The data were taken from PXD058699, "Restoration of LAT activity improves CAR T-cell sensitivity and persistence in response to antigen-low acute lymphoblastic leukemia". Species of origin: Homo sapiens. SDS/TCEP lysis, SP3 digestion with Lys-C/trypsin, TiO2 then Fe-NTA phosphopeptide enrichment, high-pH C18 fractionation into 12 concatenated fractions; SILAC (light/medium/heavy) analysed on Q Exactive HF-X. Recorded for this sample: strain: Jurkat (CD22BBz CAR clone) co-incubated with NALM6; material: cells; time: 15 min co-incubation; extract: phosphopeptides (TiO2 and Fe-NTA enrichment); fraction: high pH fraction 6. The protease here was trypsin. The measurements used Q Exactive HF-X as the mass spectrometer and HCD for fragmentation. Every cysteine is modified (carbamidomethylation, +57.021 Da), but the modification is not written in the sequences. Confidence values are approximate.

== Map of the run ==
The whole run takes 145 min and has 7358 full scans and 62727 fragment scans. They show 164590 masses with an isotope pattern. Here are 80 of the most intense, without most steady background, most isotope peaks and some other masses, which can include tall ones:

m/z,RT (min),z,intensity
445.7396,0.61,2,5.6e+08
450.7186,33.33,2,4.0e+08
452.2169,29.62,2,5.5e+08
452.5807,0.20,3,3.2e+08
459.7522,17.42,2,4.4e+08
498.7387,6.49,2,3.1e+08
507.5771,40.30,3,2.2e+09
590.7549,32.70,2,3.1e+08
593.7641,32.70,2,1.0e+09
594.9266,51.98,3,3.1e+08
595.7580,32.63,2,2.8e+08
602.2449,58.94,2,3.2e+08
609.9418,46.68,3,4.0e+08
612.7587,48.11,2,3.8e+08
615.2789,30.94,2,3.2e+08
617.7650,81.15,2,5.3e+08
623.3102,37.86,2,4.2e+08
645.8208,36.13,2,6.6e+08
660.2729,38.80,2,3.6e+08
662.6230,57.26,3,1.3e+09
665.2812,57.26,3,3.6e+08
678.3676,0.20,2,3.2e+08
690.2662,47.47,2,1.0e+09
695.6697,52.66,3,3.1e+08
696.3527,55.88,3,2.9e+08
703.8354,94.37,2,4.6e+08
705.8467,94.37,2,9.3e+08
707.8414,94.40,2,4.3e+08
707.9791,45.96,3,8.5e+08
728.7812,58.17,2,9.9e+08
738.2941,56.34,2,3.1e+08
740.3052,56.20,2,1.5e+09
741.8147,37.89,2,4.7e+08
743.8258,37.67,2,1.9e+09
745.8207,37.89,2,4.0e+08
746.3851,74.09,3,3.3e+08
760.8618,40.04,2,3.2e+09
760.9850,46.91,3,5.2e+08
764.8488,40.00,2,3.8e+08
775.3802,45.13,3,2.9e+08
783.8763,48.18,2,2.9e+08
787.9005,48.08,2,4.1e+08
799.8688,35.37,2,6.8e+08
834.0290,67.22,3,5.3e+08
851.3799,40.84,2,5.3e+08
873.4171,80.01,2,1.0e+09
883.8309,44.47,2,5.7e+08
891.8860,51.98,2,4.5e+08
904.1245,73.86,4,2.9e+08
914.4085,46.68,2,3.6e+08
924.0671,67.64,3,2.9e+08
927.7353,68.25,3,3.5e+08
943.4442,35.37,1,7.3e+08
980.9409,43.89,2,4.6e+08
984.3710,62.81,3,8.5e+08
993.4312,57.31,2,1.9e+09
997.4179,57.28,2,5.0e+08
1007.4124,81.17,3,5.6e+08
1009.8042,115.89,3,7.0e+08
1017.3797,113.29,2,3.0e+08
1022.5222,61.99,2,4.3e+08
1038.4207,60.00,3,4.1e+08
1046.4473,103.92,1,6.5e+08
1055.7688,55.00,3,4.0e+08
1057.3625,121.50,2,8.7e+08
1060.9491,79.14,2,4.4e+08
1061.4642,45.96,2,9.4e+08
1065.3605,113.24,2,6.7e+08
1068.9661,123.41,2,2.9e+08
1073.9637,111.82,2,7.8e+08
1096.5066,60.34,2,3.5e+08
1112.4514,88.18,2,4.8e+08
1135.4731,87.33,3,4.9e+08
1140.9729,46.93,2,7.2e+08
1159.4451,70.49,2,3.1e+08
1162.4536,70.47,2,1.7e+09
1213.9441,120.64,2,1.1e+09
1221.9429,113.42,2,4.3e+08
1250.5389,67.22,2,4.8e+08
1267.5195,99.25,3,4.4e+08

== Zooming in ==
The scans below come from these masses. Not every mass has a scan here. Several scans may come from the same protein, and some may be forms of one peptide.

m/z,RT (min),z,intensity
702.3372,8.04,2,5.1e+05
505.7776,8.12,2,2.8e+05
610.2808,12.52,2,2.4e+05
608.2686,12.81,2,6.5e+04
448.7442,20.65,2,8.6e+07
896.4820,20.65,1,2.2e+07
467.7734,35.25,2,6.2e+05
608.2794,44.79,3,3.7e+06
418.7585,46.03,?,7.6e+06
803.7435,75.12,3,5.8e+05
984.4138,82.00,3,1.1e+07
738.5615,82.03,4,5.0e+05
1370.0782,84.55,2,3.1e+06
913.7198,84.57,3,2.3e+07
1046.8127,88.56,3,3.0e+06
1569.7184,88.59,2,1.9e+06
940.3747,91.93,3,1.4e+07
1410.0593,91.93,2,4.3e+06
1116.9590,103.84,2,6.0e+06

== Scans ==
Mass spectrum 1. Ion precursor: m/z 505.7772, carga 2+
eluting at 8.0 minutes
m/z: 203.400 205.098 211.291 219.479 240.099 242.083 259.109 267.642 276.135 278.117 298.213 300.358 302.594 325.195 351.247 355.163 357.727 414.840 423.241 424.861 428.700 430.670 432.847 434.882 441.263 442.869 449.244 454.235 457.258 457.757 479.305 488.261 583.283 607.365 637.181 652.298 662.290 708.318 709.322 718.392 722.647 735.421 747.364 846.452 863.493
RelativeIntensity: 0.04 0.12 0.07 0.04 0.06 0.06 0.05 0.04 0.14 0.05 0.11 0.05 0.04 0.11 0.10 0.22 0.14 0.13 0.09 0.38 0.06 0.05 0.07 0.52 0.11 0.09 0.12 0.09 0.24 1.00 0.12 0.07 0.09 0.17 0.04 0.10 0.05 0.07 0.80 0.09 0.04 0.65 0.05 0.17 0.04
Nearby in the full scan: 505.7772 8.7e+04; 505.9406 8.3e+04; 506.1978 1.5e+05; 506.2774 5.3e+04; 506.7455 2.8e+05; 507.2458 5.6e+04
Putative IDs:
1) FQQQQGLR(+6.02): very strong, 99%
Labelled peaks: y6 735.421 | y5 607.365 | y7-NH3 846.452 | b2 276.135 | y4 479.305 | y3 351.247 | y6-NH3 718.392 | b2-NH3 259.109

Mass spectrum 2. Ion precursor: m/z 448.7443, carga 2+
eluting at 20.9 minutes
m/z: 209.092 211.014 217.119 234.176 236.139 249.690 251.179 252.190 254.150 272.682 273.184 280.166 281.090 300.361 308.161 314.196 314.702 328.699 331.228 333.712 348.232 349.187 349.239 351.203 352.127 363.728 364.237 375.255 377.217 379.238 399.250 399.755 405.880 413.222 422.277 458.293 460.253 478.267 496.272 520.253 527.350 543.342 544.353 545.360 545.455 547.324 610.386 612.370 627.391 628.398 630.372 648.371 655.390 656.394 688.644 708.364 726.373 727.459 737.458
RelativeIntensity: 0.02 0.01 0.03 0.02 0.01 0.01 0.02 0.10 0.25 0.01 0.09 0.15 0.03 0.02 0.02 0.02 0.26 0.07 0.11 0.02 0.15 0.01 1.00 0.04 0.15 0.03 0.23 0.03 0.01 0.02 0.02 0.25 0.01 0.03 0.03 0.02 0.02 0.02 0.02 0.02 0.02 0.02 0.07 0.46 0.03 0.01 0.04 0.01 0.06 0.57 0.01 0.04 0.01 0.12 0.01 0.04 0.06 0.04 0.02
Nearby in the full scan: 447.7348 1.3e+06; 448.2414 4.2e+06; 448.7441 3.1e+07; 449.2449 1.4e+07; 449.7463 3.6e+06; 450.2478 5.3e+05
Putative IDs:
1) AVT(+79.97)PVPTK(+4.03): very strong, 99%
Labelled peaks: y3 349.239 | y6-H3PO4 628.398 | y5 545.360 | y6-H3PO4++ 314.702 | precursor-H3PO4++ 399.755 | b3-H3PO4 254.150 | y7-H3PO4++ 364.237 | b3 352.127 | y3-H2O 331.228 | y5++ 273.184 | y6 726.373 | b4-H3PO4 351.203 | b7-H3PO4 648.371 | y7-H3PO4 727.459 | y6-H2O 708.364 | int VT(+79.97) 281.090 | y7++ 413.222 | y2-H2O 234.176 | y5-H2O 527.350 | b6-H3PO4 547.324

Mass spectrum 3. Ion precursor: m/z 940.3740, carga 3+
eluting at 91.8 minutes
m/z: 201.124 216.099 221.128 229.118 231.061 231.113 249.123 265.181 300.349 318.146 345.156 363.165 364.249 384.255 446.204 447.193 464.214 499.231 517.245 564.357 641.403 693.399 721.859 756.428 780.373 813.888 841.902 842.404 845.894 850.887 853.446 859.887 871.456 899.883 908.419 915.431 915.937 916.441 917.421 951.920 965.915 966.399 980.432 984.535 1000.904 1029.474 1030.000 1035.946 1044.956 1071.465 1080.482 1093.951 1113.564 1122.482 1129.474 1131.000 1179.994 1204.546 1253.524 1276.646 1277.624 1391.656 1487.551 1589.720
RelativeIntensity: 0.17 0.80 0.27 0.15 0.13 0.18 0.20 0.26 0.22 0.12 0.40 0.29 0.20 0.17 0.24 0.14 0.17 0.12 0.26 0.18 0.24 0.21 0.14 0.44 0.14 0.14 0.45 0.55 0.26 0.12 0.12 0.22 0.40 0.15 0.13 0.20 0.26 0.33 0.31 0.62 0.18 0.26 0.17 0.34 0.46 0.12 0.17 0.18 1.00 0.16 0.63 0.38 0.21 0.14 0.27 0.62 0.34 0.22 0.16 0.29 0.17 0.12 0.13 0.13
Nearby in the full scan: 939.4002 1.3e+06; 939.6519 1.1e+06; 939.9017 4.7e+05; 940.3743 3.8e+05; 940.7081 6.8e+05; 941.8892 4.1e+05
Putative IDs:
1) NTFTAWS(+79.97)DEES(+79.97)DYEIDDR(+6.02)DVNK(+4.03): very strong, 99%
Labelled peaks: b2 216.099 | y16-H3PO4++ 1000.904 | y6 756.428 | y7 871.456 | b3-H2O 345.156 | y17-H3PO4++ 1093.951 | y19-H3PO4++ 1179.994 | y8 984.535 | y15-H3PO4++ 917.421 | y10 1276.646 | b3 363.165 | y18-H3PO4++ 1129.474 | int TF-CO 221.128 | y2 265.181 | y15++ 966.399 | b5-H2O 517.245 | b4-H2O 446.204 | y5 641.403 | y14-H3PO4++ 859.887 | y9 1113.564 | int TF 249.123 | y3 364.249 | int TF-H2O 231.113 | b4 464.214 | int ID-CO 201.124 | y20-H3PO4++ 1253.524 | int ID 229.118 | y14-H2O++ 899.883 | b4-NH3 447.193 | int DD 231.061 | y13-H3PO4 1589.720 | y11 1391.656 | y7-H2O 853.446

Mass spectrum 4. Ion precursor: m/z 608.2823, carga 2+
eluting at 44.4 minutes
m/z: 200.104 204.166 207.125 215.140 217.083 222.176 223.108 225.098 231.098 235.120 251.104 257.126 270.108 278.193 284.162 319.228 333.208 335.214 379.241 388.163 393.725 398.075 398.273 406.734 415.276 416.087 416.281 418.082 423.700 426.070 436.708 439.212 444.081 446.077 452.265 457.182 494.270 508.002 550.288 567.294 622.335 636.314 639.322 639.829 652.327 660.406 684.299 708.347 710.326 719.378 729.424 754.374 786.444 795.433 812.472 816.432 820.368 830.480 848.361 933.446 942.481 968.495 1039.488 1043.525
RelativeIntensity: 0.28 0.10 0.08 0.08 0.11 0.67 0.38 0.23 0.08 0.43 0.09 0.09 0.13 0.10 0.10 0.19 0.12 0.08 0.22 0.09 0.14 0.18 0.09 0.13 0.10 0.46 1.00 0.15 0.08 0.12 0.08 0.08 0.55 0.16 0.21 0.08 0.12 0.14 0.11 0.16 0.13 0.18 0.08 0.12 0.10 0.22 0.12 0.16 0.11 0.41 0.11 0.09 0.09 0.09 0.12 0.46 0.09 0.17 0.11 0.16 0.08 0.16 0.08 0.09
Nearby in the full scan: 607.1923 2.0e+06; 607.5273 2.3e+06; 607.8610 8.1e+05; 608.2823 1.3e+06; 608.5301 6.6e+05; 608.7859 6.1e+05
Putative IDs:
1) ASETS(+79.97)PFPPAK(+4.03): moderate, 80%
2) ASET(+79.97)SPFPPAK(+4.03): very weak, 15%
Labelled peaks (first sequence): y4 416.281 | y2 222.176 | y6 660.406 | y3 319.228 | y8-H3PO4 830.480 | b3-H2O 270.108 | y7-H3PO4 729.424 | y2-H2O 204.166 | y4-H2O 398.273 | y9-H2O 1039.488

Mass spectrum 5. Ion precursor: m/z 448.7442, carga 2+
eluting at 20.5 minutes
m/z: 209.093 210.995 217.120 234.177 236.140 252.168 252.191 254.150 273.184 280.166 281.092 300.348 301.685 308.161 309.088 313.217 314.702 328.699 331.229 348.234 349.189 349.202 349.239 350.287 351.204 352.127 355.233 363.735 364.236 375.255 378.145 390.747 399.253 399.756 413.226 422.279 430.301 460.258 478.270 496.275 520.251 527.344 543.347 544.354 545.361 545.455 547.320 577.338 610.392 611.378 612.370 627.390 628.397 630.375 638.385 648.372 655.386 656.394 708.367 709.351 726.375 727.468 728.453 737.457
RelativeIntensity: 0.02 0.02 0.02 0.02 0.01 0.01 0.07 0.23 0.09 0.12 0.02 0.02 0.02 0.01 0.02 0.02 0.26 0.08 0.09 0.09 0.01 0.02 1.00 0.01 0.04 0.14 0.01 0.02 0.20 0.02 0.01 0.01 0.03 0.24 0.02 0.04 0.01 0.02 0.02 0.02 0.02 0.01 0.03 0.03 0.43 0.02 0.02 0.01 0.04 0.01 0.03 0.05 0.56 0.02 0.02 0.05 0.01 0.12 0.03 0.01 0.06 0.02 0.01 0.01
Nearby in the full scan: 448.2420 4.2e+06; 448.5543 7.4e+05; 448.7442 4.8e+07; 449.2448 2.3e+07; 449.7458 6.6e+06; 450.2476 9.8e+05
The same precursor as scan 2 and at about the same time. Shared peaks include scan 2's b3, y3, y5, y5++, y6 and y7++.
Putative IDs:
1) AVT(+79.97)PVPTK(+4.03): very strong, 99%
Labelled peaks: y3 349.239 | y6-H3PO4 628.397 | y5 545.361 | y6-H3PO4++ 314.702 | precursor-H3PO4++ 399.756 | b3-H3PO4 254.150 | y7-H3PO4++ 364.236 | b3 352.127 | y3-H2O 331.229 | y5++ 273.184 | y6 726.375 | b7-H3PO4 648.372 | b4-H3PO4 351.204 | y6-H2O 708.367 | y7-H3PO4 727.468 | y2-H2O 234.177 | int VT(+79.97) 281.092 | b6-H3PO4 547.320 | y7++ 413.226 | y6-NH3 709.351 | y4-H2O 430.301 | int VT(+79.97)P 378.145

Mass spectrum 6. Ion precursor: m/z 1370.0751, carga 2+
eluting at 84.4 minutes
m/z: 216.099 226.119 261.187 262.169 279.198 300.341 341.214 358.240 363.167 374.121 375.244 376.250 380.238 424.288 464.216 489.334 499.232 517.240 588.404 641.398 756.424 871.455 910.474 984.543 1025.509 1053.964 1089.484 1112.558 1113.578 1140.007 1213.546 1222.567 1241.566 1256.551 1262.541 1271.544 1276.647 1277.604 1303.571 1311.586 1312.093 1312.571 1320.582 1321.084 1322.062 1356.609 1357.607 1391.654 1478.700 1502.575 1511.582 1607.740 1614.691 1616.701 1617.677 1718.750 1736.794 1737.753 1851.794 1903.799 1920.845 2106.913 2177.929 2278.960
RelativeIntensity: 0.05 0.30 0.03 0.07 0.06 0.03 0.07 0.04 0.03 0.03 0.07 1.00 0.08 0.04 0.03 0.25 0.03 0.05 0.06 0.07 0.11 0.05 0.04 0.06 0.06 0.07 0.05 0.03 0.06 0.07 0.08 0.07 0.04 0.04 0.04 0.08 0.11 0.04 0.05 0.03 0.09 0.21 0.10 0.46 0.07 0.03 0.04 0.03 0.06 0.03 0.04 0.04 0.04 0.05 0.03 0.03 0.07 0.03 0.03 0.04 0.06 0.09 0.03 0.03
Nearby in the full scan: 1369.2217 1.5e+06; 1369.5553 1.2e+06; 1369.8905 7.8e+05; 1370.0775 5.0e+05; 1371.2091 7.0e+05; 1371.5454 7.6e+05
Against scan 3, this peptide measures about 79.96 Da lighter. Shared peaks include scan 3's b4, y5, y6, y7, y8, y9, y10 and y11.
Putative IDs:
1) NTFTAWS(+79.97)DEESDYEIDDR(+6.02)DVNK(+4.03): very strong, 99%
Labelled peaks: precursor-H3PO4++ 1321.084 | y6 756.424 | y10 1276.647 | y17-H3PO4 2106.913 | y20-H3PO4++ 1213.546 | y17-H3PO4++ 1053.964 | y19-H3PO4++ 1140.007 | y14 1736.794 | y5 641.398 | y12 1478.700 | y9 1113.578 | y8 984.543 | y16-H3PO4 1920.845 | b5-H2O 517.240 | y18-H3PO4++ 1089.484 | b2 216.099 | y7 871.455 | y20++ 1262.541 | y13 1607.740 | int DEE 374.121 | y15 1851.794 | b3 363.167 | b4 464.216 | y18-H3PO4 2177.929 | y11 1391.654

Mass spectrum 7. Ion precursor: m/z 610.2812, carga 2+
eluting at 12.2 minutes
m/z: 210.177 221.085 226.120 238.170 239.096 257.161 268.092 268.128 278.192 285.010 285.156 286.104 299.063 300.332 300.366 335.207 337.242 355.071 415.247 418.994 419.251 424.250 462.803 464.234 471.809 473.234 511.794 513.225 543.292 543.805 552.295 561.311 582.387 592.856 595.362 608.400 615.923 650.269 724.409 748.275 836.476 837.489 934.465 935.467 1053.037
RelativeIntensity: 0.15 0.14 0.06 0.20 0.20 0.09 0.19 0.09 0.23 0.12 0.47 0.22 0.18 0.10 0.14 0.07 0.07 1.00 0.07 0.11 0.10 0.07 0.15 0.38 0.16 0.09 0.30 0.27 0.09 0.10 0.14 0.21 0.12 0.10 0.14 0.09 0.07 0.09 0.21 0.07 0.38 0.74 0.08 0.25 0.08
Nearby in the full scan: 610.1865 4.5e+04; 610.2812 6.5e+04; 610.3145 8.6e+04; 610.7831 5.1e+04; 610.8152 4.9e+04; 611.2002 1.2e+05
Putative IDs:
1) S(+79.97)SENNGTLVSK(+4.03): weak, 50%
2) SS(+79.97)ENNGTLVSK(+4.03): very weak, 20%
3) none of these: very weak, 30%
Labelled peaks (first sequence): y8 836.476 | b3-H3PO4 286.104 | y2 238.170 | y6 608.400 | y3 337.242

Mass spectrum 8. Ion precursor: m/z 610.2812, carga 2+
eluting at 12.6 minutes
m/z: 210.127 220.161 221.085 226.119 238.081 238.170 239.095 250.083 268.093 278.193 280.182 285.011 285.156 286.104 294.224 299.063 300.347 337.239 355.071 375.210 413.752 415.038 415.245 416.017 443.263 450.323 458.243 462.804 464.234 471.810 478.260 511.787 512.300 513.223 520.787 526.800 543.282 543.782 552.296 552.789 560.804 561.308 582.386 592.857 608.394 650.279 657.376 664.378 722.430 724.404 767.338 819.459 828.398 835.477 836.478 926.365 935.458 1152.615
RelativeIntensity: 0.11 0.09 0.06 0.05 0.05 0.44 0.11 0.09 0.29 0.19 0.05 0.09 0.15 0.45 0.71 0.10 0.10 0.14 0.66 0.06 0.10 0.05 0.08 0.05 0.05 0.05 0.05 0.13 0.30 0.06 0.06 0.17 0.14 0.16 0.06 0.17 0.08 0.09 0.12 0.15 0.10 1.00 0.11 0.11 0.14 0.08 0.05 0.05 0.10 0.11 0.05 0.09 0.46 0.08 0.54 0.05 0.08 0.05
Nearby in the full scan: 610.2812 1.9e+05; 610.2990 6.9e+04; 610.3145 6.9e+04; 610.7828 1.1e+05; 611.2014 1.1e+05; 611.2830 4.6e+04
Putative IDs:
1) S(+79.97)SENNGTLVSK(+4.03): weak, 60%
2) SS(+79.97)ENNGTLVSK(+4.03): weak, 40%
Labelled peaks (first sequence): y8 836.478 | b3-H3PO4 286.104 | y2 238.170 | y6 608.394 | y3 337.239 | y7 722.430 | y2-H2O 220.161 | y8-NH3 819.459 | y4 450.323

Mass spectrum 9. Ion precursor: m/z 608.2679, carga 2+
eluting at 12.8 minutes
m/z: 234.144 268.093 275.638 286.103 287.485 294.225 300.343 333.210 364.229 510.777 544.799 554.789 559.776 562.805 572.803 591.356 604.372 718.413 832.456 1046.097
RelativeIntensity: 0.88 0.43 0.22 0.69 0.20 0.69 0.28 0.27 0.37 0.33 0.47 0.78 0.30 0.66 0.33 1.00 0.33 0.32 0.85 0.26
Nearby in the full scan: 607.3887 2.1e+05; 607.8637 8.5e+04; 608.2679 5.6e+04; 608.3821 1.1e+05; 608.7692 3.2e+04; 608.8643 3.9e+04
Putative IDs:
1) S(+79.97)SENNGTLVSK: weak, 60%
2) SS(+79.97)ENNGTLVSK: weak, 40%
Labelled peaks (first sequence): y2 234.144 | y8 832.456 | b3-H3PO4 286.103 | y6 604.372 | y7 718.413 | y3 333.210

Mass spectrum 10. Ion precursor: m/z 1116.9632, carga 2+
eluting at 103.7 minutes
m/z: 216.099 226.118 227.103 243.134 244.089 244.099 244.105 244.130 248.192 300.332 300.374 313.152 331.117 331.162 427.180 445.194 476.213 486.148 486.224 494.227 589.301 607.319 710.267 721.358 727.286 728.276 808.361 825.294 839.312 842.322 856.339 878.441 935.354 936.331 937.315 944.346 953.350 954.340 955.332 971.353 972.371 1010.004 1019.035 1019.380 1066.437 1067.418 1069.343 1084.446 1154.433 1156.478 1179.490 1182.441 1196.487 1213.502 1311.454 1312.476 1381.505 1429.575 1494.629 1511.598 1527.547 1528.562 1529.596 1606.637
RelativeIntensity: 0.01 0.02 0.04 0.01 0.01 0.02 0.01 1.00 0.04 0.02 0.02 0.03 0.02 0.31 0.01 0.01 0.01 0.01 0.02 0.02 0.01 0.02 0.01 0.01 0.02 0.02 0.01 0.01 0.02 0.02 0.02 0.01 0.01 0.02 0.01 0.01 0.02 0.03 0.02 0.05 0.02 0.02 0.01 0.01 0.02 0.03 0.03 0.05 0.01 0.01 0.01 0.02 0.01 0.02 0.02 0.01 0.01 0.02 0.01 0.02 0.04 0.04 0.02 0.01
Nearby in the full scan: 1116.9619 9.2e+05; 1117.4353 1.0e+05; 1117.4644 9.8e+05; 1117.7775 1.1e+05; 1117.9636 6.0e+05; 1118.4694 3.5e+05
Putative IDs:
1) LENEGS(+79.97)DEDIETDVLYSPQ: very strong, 99%
Labelled peaks: y2 244.130 | y3 331.162 | b10-H3PO4 1084.446 | b9-H3PO4 971.353 | y2-NH3 227.103 | b13 isotope 1528.562 | b13 1527.547 | b9 1069.343 | y3-H2O 313.152 | b13-H3PO4 1429.575 | y4 494.227 | b8-H3PO4 856.339 | y2-H2O 226.118 | b11-H3PO4 1213.502 | b10 1182.441 | y5 607.319 | b11 1311.454 | b4 486.224 | b7-H3PO4 727.286 | y4-H2O 476.213 | y5-H2O 589.301 | a10 1154.433 | b2 243.134 | int ETDV 445.194

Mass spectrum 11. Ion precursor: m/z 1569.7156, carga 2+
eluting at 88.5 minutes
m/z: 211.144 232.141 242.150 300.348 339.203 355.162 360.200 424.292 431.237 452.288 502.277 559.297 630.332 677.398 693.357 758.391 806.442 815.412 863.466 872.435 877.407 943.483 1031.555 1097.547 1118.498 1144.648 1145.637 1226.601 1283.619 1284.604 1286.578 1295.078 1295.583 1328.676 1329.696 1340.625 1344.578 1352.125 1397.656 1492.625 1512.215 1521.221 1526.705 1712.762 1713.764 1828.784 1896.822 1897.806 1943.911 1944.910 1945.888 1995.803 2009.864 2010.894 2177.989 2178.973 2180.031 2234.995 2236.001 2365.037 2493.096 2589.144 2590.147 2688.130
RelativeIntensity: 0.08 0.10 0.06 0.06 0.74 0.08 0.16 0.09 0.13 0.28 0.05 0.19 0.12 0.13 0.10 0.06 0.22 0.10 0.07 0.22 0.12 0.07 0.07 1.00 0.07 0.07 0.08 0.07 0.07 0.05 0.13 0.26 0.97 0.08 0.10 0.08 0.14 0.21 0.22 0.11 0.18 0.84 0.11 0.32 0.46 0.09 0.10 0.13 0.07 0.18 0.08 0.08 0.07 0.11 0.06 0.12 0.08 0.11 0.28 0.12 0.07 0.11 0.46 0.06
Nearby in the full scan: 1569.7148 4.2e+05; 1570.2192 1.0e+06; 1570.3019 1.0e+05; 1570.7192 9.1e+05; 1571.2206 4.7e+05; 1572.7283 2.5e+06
Putative IDs:
1) PLQLPGAEGPAIS(+79.97)DGEEGGGEPGAGGGAAGAAGAGR: very strong, 99%
Labelled peaks: y15 1097.547 | b3 339.203 | y22 isotope 1713.764 | y22 1712.762 | b4 452.288 | y32-H3PO4++ 1295.078 | y12 872.435 | b8 806.442 | y19 1397.656 | y7 559.297 | y4 360.200 | y5 431.237 | b7 677.398 | y8 630.332 | y32-H3PO4 2589.144 | y28-H3PO4 2234.995 | y20 1526.705 | y24-H3PO4 1896.822 | y2 232.141 | y11 815.412 | a4 424.292 | int PGAE 355.162 | y18 1340.625 | b2 211.144 | b14-H3PO4 1328.676 | b12 1144.648 | b21-H3PO4 1943.911 | y17 1283.619 | b9 863.466 | y13 943.483 | y16 1226.601 | b11 1031.555 | y10 758.391 | int LQ 242.150 | y27-H3PO4 2177.989 | y6 502.277

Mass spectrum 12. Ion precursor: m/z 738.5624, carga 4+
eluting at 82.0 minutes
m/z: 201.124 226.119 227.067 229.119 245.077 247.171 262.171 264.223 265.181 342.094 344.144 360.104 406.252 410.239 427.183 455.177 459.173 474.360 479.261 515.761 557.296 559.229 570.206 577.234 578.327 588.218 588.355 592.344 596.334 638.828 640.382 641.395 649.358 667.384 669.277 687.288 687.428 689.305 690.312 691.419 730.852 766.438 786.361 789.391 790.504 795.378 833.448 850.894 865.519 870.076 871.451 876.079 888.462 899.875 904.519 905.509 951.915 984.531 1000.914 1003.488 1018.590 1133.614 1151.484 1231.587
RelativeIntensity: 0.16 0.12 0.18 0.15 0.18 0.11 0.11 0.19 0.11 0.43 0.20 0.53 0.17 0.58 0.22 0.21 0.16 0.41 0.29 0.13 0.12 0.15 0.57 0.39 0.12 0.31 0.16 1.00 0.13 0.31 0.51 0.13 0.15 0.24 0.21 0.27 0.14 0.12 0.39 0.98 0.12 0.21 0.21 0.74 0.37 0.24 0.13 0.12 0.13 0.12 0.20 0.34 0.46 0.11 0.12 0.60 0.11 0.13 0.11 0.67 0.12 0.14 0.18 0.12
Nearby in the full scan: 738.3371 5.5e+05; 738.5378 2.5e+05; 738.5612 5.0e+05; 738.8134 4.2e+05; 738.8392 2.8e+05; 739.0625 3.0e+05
Relative to scan 3, the neutral mass is about 132.12 Da heavier. Recurring here: scan 3's y2, y5, y7 and y8. Moved by the same mass: that scan's b4 to 596.334 (b5 here).
Putative IDs:
1) K(+4.03)NTFTAWS(+79.97)DEES(+79.97)DYEIDDR(+6.02)DVNK(+4.03): strong, 85%
2) none of these: very weak, 15%
Labelled peaks: y10++ 638.828 | b6 667.384 | y13-H3PO4++ 795.378 | y7 871.451 | b6-H2O 649.358 | b9-H2O++ 559.229 | y8 984.531 | b5 596.334 | y5 641.395 | y12-H3PO4++ 730.852 | y9++ 557.296 | b5-H2O 578.327 | y16-H3PO4++ 1000.914 | y14-H2O++ 899.875 | b2 247.171 | y2 265.181

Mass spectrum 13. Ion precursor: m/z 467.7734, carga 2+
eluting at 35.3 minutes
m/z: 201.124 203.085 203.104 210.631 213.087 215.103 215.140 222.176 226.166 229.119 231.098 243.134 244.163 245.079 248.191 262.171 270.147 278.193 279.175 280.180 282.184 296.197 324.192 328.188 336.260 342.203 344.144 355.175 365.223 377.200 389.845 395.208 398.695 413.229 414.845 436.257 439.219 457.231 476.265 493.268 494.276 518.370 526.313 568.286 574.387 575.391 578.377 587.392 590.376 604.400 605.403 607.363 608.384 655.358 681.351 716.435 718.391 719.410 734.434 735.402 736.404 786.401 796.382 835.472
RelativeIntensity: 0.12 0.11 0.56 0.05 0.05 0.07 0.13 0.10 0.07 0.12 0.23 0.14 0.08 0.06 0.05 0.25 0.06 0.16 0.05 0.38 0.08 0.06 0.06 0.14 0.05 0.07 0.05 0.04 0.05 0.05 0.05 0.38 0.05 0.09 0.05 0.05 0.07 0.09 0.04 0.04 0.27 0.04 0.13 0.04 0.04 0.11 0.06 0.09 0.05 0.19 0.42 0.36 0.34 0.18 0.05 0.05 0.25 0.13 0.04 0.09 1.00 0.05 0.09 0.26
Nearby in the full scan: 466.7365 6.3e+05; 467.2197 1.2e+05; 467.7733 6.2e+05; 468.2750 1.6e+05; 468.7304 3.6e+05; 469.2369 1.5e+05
Putative IDs:
1) VVEIVDEK(+4.03): very strong, 99%
Labelled peaks: y6 736.404 | y2 280.180 | y3 395.208 | y5 607.363 | y4 494.276 | y7 835.472 | y2-H2O 262.171 | y6-H2O 718.391 | b3 328.188 | int EI 243.134 | int EI-CO 215.140 | int VE-CO 201.124 | int VE 229.119 | int EIVD 457.231 | int VEI 342.203 | int VD 215.103 | int DE 245.079 | int VEI-H2O 324.192 | y3-H2O 377.200 | int VDE 344.144 | y4-H2O 476.265

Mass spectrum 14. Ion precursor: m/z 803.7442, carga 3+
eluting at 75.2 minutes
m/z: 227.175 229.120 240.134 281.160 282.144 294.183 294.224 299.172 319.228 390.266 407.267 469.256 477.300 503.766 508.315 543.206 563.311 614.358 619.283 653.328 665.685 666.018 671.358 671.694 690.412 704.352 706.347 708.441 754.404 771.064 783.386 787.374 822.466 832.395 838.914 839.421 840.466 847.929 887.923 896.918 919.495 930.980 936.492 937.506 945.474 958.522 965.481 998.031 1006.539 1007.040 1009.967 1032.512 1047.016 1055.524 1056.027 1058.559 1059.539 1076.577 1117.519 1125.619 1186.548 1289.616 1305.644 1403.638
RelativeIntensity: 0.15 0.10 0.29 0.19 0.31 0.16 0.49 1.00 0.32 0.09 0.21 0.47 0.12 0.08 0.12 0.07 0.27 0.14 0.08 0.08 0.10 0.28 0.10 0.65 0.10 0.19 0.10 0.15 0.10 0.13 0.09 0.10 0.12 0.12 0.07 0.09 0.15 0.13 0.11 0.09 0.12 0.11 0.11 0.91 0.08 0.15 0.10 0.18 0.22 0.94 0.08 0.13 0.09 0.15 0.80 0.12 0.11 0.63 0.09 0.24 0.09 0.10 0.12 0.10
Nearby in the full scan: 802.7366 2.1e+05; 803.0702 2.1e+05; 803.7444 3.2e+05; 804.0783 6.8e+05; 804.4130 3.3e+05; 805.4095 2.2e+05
Putative IDs:
1) NALPPVLTTVNGQS(+79.97)PPEHSAPAK(+4.03): strong, 90%
Labelled peaks: b3 299.172 | y20-H3PO4++ 1007.040 | y9 937.506 | y20++ 1056.027 | y9++ 469.256 | y3 319.228 | b3-NH3 282.144 | int APA 240.134 | y10-H3PO4 1006.539 | int LPPV 407.267 | y20+++ 704.352 | b3-H2O 281.160 | int PPV 294.183 | y19-H3PO4++ 958.522 | y6 614.358 | int PPVLT 508.315 | y9-H2O 919.495 | y13-H3PO4 1305.644 | y5 477.300 | y13 1403.638 | y20-H2O++ 1047.016 | y4 390.266 | int PPEHSA 619.283 | y10-H3PO4++ 503.766 | y13-H3PO4++ 653.328

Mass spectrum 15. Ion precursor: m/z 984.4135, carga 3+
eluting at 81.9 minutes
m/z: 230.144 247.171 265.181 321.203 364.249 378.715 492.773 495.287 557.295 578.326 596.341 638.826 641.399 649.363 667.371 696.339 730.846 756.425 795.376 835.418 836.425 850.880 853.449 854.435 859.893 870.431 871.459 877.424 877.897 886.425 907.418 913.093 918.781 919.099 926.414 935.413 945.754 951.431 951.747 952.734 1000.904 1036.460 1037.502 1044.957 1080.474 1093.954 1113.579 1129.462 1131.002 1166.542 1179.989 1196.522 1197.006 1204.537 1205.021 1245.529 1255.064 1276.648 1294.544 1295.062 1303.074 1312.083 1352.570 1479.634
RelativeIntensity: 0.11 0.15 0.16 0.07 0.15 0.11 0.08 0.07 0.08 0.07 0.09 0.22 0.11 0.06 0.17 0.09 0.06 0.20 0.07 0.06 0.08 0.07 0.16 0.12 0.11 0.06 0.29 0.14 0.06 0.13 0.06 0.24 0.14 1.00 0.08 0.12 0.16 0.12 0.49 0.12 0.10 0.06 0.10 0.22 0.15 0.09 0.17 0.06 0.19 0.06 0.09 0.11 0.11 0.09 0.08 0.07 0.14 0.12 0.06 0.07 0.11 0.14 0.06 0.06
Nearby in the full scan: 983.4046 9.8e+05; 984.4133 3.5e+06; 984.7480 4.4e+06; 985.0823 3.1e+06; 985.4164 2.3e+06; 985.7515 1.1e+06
Same neutral mass as scan 12, in a different charge state and at about the same time. The peaks in common include scan 12's b2, b5, b6, y2, y5, y7, y9++ and y10++.
Putative IDs:
1) K(+4.03)NTFTAWS(+79.97)DEES(+79.97)DYEIDDR(+6.02)DVNK(+4.03): very strong, 99%
Labelled peaks: precursor-H3PO4+++ 951.747 | y7 871.459 | y10++ 638.826 | y6 756.425 | b6 667.371 | y9 1113.579 | y2 265.181 | b7 853.449 | b2 247.171 | y3 364.249 | y7-NH3 854.435 | y10 1276.648 | y5 641.399 | y14-H3PO4++ 859.893 | b2-NH3 230.144 | y6++ 378.715 | y16-H3PO4++ 1000.904 | b9-H3PO4 1037.502 | y11++ 696.339 | y19-H3PO4++ 1179.989 | y17-H3PO4++ 1093.954 | b5 596.341 | b7-NH3 836.425 | y8++ 492.773 | y9++ 557.295 | b4 495.287 | y13-H3PO4++ 795.376 | y5++ 321.203 | b5-H2O 578.326 | b6-H2O 649.363 | b10-H3PO4 1166.542 | y12-H3PO4++ 730.846 | y18-H3PO4++ 1129.462

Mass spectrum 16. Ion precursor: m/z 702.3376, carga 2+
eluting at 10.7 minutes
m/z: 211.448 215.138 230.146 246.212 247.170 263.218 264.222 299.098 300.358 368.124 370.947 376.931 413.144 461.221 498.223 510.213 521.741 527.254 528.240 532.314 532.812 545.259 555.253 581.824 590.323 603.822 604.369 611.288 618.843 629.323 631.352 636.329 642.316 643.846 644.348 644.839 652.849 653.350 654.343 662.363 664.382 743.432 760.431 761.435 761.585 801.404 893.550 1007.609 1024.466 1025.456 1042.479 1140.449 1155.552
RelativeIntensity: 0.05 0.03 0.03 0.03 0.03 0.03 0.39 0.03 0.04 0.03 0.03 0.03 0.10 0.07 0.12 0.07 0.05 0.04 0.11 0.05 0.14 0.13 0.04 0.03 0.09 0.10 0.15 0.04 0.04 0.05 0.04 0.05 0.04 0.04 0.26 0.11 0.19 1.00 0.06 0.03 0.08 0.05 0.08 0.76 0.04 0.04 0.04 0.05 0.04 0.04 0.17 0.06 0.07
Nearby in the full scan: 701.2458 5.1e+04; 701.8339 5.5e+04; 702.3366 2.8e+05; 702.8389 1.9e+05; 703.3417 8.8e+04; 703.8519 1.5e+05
Putative IDs: no peptide assigned

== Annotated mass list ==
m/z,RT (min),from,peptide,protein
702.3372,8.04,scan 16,unassigned,-
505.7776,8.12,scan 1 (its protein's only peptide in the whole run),FQQQQGLR(+6.02),PFAS (rests on one peptide)
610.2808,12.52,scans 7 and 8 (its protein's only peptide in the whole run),S(+79.97)SENNGTLVSK(+4.03) (site uncertain),KDM3A (rests on one peptide)
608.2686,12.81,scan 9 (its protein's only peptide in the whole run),S(+79.97)SENNGTLVSK (site uncertain),KDM3A (rests on one peptide)
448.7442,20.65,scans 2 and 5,AVT(+79.97)PVPTK(+4.03),LARP1
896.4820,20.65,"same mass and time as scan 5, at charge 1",AVT(+79.97)PVPTK(+4.03),LARP1
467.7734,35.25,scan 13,VVEIVDEK(+4.03),LARP1
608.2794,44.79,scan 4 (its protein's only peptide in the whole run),ASETS(+79.97)PFPPAK(+4.03) (site uncertain),CUSTOS (rests on one peptide)
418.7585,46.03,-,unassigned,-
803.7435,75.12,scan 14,NALPPVLTTVNGQS(+79.97)PPEHSAPAK(+4.03),LARP1
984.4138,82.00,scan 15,K(+4.03)NTFTAWS(+79.97)DEES(+79.97)DYEIDDR(+6.02)DVNK(+4.03),LARP1
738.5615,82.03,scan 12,K(+4.03)NTFTAWS(+79.97)DEES(+79.97)DYEIDDR(+6.02)DVNK(+4.03),LARP1
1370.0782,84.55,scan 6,NTFTAWS(+79.97)DEESDYEIDDR(+6.02)DVNK(+4.03),LARP1
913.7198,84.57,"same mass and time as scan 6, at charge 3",NTFTAWS(+79.97)DEESDYEIDDR(+6.02)DVNK(+4.03),LARP1
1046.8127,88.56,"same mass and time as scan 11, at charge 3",PLQLPGAEGPAIS(+79.97)DGEEGGGEPGAGGGAAGAAGAGR,LARP1
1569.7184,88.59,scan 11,PLQLPGAEGPAIS(+79.97)DGEEGGGEPGAGGGAAGAAGAGR,LARP1
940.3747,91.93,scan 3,NTFTAWS(+79.97)DEES(+79.97)DYEIDDR(+6.02)DVNK(+4.03),LARP1
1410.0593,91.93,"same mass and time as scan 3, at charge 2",NTFTAWS(+79.97)DEES(+79.97)DYEIDDR(+6.02)DVNK(+4.03),LARP1
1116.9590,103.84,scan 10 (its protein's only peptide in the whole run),LENEGS(+79.97)DEDIETDVLYSPQ,OGA (rests on one peptide)

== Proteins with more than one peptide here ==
- Scans 2, 3, 5, 6, 11, 12, 13, 14 and 15: 6 peptides of La-related protein 1 (LARP1, Q6PKG0). These scans cover residues 78-113, 130-152, 466-473, 524-531 and 620-642 of its 1096 residues.